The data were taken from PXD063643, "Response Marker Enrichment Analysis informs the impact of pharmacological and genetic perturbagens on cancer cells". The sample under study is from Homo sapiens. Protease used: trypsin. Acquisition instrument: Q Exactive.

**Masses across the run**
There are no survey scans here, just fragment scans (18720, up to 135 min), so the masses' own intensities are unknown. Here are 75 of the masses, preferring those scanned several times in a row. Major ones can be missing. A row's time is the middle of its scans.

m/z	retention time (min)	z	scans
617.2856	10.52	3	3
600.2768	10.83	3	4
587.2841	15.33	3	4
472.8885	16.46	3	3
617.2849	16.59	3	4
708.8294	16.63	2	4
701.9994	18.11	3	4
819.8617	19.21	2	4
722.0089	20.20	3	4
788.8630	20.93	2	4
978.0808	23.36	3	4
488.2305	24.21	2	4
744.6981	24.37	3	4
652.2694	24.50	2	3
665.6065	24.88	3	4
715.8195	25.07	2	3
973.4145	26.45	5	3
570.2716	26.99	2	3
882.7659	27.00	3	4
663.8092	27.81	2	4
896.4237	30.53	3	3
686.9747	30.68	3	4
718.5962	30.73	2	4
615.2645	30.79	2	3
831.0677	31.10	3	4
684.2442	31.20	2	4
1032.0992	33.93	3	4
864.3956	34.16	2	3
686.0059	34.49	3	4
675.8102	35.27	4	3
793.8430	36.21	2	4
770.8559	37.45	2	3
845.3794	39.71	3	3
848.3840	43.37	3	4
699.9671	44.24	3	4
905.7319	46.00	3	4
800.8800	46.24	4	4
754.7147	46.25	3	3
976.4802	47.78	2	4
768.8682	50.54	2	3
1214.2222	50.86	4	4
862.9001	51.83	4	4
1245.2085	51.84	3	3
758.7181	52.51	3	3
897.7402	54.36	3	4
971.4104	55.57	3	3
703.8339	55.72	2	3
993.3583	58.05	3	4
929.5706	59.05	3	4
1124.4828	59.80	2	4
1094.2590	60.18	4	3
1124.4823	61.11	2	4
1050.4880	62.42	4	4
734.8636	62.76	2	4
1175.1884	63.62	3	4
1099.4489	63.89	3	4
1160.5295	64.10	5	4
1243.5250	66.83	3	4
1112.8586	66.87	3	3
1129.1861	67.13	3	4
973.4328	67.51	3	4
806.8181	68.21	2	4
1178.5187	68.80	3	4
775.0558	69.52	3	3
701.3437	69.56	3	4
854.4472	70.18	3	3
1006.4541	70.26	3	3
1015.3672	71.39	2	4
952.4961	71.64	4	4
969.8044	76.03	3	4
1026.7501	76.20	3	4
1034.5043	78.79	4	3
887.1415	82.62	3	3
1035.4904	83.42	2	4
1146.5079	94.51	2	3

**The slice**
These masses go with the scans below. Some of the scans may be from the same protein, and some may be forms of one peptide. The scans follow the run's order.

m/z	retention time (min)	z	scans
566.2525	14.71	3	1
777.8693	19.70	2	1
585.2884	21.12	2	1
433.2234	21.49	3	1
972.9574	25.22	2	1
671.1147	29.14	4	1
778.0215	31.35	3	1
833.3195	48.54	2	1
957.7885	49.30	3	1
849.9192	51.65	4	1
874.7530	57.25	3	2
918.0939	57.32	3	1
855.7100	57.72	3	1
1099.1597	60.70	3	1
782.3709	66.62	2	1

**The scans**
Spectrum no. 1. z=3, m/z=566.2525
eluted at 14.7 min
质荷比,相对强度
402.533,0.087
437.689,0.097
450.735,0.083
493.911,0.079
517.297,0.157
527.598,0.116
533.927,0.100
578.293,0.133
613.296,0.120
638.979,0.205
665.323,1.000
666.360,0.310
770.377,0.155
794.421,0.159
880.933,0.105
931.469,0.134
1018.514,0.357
Best candidate: S(ph)SLSSHSHQSQIYR
Conf.: 50%
Competing matches: SS(ph)LSSHSHQSQIYR (35%)
Same sequence; the site is what is uncertain.
Protein: Protein transport protein Sec16A (SEC16A, O15027)
Assignments (top candidate):
m/z 665.32: y11²⁺
m/z 1018.51: y8
m/z 666.36: y5
m/z 794.42: y6
m/z 578.29: y9²⁺
m/z 613.30: y10-NH3²⁺

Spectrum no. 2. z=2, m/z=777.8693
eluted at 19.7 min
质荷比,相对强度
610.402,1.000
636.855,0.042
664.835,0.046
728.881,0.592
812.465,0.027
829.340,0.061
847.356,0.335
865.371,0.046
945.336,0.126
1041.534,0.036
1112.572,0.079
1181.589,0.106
Best candidate: KFS(ph)AGGDSDPPLKR
Conf.: 90%
Competing matches: none close
Protein: Zinc finger CCCH domain-containing protein 11A (ZC3H11A, O75152)
Assignments:
m/z 610.40: y5
m/z 728.88: parent-H3PO4²⁺
m/z 847.36: b9-H3PO4
m/z 945.34: b9
m/z 1181.59: y12-H3PO4
m/z 1112.57: y11
m/z 664.84: y13-H3PO4²⁺
m/z 1041.53: y10
m/z 812.47: y7

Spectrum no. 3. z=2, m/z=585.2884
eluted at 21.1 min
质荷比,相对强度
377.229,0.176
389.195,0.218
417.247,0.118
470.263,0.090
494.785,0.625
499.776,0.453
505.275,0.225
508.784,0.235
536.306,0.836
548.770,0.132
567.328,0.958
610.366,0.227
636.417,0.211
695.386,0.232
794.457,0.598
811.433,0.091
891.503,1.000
Best candidate: T(ph)PPVQPPPTR
Conf.: 99%
Competing matches: none close
Protein: Centrosomal protein CCDC61 (CCDC61, Q9Y6R9)
Assignments:
m/z 891.50: y8
m/z 567.33: y5
m/z 536.31: parent-H3PO4²⁺
m/z 494.79: y9²⁺
m/z 794.46: y7
m/z 695.39: y6
m/z 505.28: b5-H3PO4

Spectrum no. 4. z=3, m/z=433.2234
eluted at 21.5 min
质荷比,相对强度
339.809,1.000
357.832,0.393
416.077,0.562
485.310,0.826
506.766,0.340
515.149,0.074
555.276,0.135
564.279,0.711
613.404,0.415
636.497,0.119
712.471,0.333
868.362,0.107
Best candidate: AVDGY(ph)VKPQIK
Conf.: 99%
Competing matches: none close
Protein: Signal transducer and activator of transcription 5A (STAT5A, P42229) (or a close relative)
Assignments:
m/z 485.31: y4
m/z 564.28: y9²⁺
m/z 613.40: y5
m/z 506.77: y8²⁺
m/z 712.47: y6
m/z 555.28: y9-H2O²⁺

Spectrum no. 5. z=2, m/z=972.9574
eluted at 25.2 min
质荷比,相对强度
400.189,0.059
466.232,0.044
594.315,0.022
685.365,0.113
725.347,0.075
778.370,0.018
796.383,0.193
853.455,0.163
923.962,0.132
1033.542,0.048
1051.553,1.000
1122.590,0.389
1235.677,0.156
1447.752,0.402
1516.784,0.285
Best candidate: SDKS(ph)PDLAPTPAPQSTPR
Conf.: 85%
Competing matches: none close
Protein: Eukaryotic translation initiation factor 2A (EIF2A, Q9BY44)
Assignments:
m/z 1051.55: y10
m/z 1447.75: y14
m/z 1122.59: y11
m/z 1516.78: y15-H3PO4
m/z 796.38: b8-H3PO4
m/z 853.46: y8
m/z 1235.68: y12
m/z 923.96: parent-H3PO4²⁺
m/z 685.37: y6
m/z 725.35: b7-H3PO4
m/z 1033.54: y10-H2O

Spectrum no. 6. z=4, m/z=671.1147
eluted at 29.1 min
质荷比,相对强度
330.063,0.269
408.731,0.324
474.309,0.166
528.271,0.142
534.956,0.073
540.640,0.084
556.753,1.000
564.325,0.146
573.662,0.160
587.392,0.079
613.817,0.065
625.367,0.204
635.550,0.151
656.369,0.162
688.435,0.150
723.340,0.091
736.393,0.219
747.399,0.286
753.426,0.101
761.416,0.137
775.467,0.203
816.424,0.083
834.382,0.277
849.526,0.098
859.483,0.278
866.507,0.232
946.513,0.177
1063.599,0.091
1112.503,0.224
Best candidate: RELEKPIQSKPQSPVIQAAAVS(ph)PK
Conf.: 90%
Competing matches: none close
Protein: Brefeldin A-inhibited guanine nucleotide-exchange protein 2 (ARFGEF2, Q9Y6D5)
Assignments:
m/z 859.48: b15²⁺
m/z 834.38: y8-NH3
m/z 866.51: b7
m/z 736.39: b6-NH3
m/z 625.37: y7-H3PO4
m/z 656.37: b5
m/z 528.27: b4
m/z 761.42: b13²⁺
m/z 753.43: b6
m/z 1063.60: b9-H2O
m/z 723.34: y7

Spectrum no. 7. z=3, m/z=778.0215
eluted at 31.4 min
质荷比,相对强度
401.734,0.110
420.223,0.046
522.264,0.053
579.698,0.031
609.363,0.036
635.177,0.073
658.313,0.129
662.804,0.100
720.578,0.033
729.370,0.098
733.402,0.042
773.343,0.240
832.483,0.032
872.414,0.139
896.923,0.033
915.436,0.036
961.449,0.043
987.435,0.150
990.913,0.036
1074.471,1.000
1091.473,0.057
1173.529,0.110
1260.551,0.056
Best candidate: GGAKPPGVS(ph)PGSSVSDVDQEEPR
Conf.: 85%
Competing matches: GGAKPPGVSPGS(ph)SVSDVDQEEPR (5%)
Same sequence; the site is what is uncertain.
Protein: Phospholipid phosphatase-related protein type 3 (PLPPR3, Q6T4P5)
Assignments (top candidate):
m/z 1074.47: y9
m/z 773.34: y6
m/z 987.44: y8
m/z 872.41: y7
m/z 658.31: y5
m/z 1173.53: y10
m/z 1260.55: y11
m/z 733.40: b9-H3PO4

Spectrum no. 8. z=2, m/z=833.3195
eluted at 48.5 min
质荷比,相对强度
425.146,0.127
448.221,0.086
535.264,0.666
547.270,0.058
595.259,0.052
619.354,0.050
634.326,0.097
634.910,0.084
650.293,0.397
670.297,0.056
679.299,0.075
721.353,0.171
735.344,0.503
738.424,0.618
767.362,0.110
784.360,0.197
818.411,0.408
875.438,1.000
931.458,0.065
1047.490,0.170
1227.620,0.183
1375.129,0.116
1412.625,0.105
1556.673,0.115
Best candidate: LGS(ph)GGS(ph)GDGPSVSWSR
Conf.: 90%
Competing matches: none close
Protein: Centrosomal protein CCDC61 (CCDC61, Q9Y6R9)
Assignments:
m/z 875.44: y8
m/z 535.26: y4
m/z 818.41: y7
m/z 721.35: y6
m/z 1047.49: y10
m/z 634.33: y5

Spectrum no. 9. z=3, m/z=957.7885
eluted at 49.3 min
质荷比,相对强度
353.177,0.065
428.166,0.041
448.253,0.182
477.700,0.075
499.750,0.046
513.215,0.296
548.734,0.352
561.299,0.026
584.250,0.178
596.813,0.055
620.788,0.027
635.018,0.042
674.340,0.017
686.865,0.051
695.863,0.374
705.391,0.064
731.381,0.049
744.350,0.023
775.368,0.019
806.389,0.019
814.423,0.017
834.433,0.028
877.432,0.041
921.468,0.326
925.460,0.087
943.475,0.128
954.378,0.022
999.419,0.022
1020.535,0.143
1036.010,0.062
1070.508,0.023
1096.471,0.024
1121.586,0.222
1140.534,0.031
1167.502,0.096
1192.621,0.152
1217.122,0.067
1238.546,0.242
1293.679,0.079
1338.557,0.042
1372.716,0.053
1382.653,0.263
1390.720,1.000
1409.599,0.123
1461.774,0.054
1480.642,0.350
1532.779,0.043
Best candidate: unidentified

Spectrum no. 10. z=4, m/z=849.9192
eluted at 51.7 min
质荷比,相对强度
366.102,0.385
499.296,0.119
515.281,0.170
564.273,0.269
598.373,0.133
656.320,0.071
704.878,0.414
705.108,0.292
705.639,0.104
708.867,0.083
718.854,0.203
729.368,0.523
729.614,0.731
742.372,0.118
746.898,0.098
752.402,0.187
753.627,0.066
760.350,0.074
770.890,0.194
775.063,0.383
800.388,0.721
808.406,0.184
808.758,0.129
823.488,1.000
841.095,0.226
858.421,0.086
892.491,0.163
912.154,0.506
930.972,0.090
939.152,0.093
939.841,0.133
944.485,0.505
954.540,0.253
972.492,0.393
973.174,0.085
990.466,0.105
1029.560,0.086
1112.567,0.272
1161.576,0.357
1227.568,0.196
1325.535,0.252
Best candidate: TVPST(ph)PTLVVPHRTDGFAEAIHS(ph)PQVAGVPR
Conf.: 35%
Competing matches: T(ph)VPSTPTLVVPHRTDGFAEAIHS(ph)PQVAGVPR (25%); TVPS(ph)TPTLVVPHRTDGFAEAIHS(ph)PQVAGVPR (15%); TVPSTPT(ph)LVVPHRTDGFAEAIHS(ph)PQVAGVPR (10%)
Same sequence; the site is what is uncertain.
Protein: Nucleoprotein TPR (TPR, P12270)
Assignments (top candidate):
m/z 823.49: y8
m/z 944.49: y26³⁺
m/z 1161.58: y21²⁺
m/z 1112.57: y21-H3PO4²⁺
m/z 564.27: y10²⁺
m/z 515.28: y10-H3PO4²⁺
m/z 892.49: y9-H3PO4
m/z 598.37: y6
m/z 499.30: y5
m/z 742.37: y20³⁺
m/z 990.47: y9
m/z 1029.56: y10-H3PO4
m/z 858.42: y16²⁺
m/z 656.32: y12²⁺

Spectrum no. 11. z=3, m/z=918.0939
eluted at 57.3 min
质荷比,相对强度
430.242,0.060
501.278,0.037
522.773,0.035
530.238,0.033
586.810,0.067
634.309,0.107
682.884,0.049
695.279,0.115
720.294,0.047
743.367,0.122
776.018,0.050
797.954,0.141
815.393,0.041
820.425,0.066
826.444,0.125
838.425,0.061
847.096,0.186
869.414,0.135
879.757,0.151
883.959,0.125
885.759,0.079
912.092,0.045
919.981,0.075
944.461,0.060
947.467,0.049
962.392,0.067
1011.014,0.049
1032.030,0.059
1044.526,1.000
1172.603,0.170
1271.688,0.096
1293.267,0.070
Best candidate: TGS(ph)DHTNPTS(ph)PLLVKPSDLLEENK
Conf.: 30%
Competing matches: TGSDHT(ph)NPTS(ph)PLLVKPSDLLEENK (20%); T(ph)GSDHTNPTS(ph)PLLVKPSDLLEENK (15%); TGSDHTNPT(ph)S(ph)PLLVKPSDLLEENK (10%)
Same sequence; the site is what is uncertain.
Protein: RalBP1-associated Eps domain-containing protein 1 (REPS1, Q96D71), if the peptide is right
Assignments (top candidate):
m/z 1044.53: y9
m/z 1172.60: y10
m/z 797.95: y14²⁺
m/z 695.28: b7-H3PO4
m/z 1271.69: y11
m/z 586.81: y10²⁺
m/z 947.47: y8
m/z 912.09: parent-H2O³⁺
m/z 522.77: y9²⁺

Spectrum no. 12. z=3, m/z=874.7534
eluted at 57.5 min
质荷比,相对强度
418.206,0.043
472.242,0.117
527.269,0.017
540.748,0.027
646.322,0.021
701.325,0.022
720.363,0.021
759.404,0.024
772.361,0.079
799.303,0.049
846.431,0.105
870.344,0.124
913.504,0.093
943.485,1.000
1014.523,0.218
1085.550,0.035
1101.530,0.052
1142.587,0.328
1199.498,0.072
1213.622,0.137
Best candidate: SLEPPPGS(ph)PGEAPLAGAAPSLQDEVR
Conf.: 70%
Competing matches: S(ph)LEPPPGSPGEAPLAGAAPSLQDEVR (20%)
Same sequence; the site is what is uncertain.
Protein: Coiled-coil domain-containing protein 88B (CCDC88B, A6NC98)
Assignments (top candidate):
m/z 943.49: y8
m/z 1142.59: y11
m/z 1014.52: y9
m/z 1213.62: y12
m/z 472.24: y8²⁺
m/z 846.43: y7
m/z 1199.50: b12
m/z 1101.53: b12-H3PO4
m/z 1085.55: y10
m/z 759.40: y6
m/z 646.32: y5

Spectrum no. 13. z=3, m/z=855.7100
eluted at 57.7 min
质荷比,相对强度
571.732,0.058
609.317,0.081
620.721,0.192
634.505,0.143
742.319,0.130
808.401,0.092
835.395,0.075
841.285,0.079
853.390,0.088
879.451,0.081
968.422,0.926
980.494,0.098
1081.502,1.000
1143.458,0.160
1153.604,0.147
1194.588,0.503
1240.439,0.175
Best candidate: SSRPS(ph)MDSEGGSLLLDEDSEVFK
Conf.: 30%
Competing matches: SS(ph)RPSMDSEGGSLLLDEDSEVFK (30%); S(ph)SRPSMDSEGGSLLLDEDSEVFK (20%); SSRPSMDS(ph)EGGSLLLDEDSEVFK (5%)
Same sequence; the site is what is uncertain.
Protein: PDZ and LIM domain protein 2 (PDLIM2, Q96JY6)
Assignments (top candidate):
m/z 1081.50: y9
m/z 968.42: y8
m/z 1194.59: y10
m/z 620.72: b12-H2O²⁺
m/z 1240.44: b12-H2O
m/z 853.39: y7
m/z 609.32: y5
m/z 841.29: b7
m/z 835.40: y7-H2O

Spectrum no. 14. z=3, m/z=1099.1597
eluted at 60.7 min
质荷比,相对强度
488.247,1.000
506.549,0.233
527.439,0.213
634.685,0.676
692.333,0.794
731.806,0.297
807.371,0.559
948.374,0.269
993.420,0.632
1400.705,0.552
Best candidate: S(ph)QLQALHIGLDSSSIGSGPGDAEADDGFPESR isolated at M+2
Conf.: 15%
Competing matches: SQLQALHIGLDSSS(ph)IGSGPGDAEADDGFPESR isolated at M+2 (10%); SQLQALHIGLDS(ph)SSIGSGPGDAEADDGFPESR isolated at M+2 (10%); SQLQALHIGLDSSSIGS(ph)GPGDAEADDGFPESR isolated at M+2 (10%)
Same sequence; the site is what is uncertain.
Protein: Rho-associated protein kinase 2 (ROCK2, O75116), if the peptide is right
Assignments (top candidate):
m/z 488.25: y4
m/z 692.33: y6
m/z 993.42: y9
m/z 807.37: y7
m/z 731.81: y14²⁺

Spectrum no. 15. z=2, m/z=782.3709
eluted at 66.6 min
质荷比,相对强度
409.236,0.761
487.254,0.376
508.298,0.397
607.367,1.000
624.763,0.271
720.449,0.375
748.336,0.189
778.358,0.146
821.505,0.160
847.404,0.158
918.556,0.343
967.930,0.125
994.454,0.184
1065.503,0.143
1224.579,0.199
Best candidate: TVPS(ph)T(ph)PTLVVPHR
Conf.: 40%
Competing matches: T(ph)VPST(ph)PTLVVPHR (35%); T(ph)VPS(ph)TPTLVVPHR (25%)
Same sequence; the site is what is uncertain.
Protein: Nucleoprotein TPR (TPR, P12270)
Assignments (top candidate):
m/z 607.37: y5
m/z 409.24: y3
m/z 508.30: y4
m/z 720.45: y6
m/z 918.56: y8
m/z 821.51: y7

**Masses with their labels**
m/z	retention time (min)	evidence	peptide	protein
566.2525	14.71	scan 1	S(ph)SLSSHSHQSQIYR (site uncertain)	SEC16A
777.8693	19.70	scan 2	KFS(ph)AGGDSDPPLKR	ZC3H11A
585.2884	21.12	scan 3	T(ph)PPVQPPPTR	CCDC61
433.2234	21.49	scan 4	AVDGY(ph)VKPQIK	STAT5A (or a close relative)
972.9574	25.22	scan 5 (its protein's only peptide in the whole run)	SDKS(ph)PDLAPTPAPQSTPR	EIF2A (rests on one peptide)
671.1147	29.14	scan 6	RELEKPIQSKPQSPVIQAAAVS(ph)PK	ARFGEF2
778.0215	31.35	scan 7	GGAKPPGVS(ph)PGSSVSDVDQEEPR (site uncertain)	PLPPR3
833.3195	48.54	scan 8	LGS(ph)GGS(ph)GDGPSVSWSR	CCDC61
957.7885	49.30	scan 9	unknown	-
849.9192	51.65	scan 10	TVPST(ph)PTLVVPHRTDGFAEAIHS(ph)PQVAGVPR (site uncertain)	TPR
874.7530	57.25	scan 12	SLEPPPGS(ph)PGEAPLAGAAPSLQDEVR (site uncertain)	CCDC88B
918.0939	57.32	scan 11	TGS(ph)DHTNPTS(ph)PLLVKPSDLLEENK (only a guess)	REPS1, if the peptide is right
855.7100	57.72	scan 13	SSRPS(ph)MDSEGGSLLLDEDSEVFK (site uncertain)	PDLIM2
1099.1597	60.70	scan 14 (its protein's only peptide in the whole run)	S(ph)QLQALHIGLDSSSIGSGPGDAEADDGFPESR isolated at M+2 (only a guess)	ROCK2, if the peptide is right (rests on one peptide)
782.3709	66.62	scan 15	TVPS(ph)T(ph)PTLVVPHR (site uncertain)	TPR

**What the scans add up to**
- Scans 3 and 8: 2 peptides of Centrosomal protein CCDC61 (CCDC61, Q9Y6R9). These scans cover residues 285-294 and 371-386 of its 512 residues.
- Scans 10 and 15: 2 peptides of Nucleoprotein TPR (TPR, P12270). These scans cover residues 2133-2163 of its 2363 residues.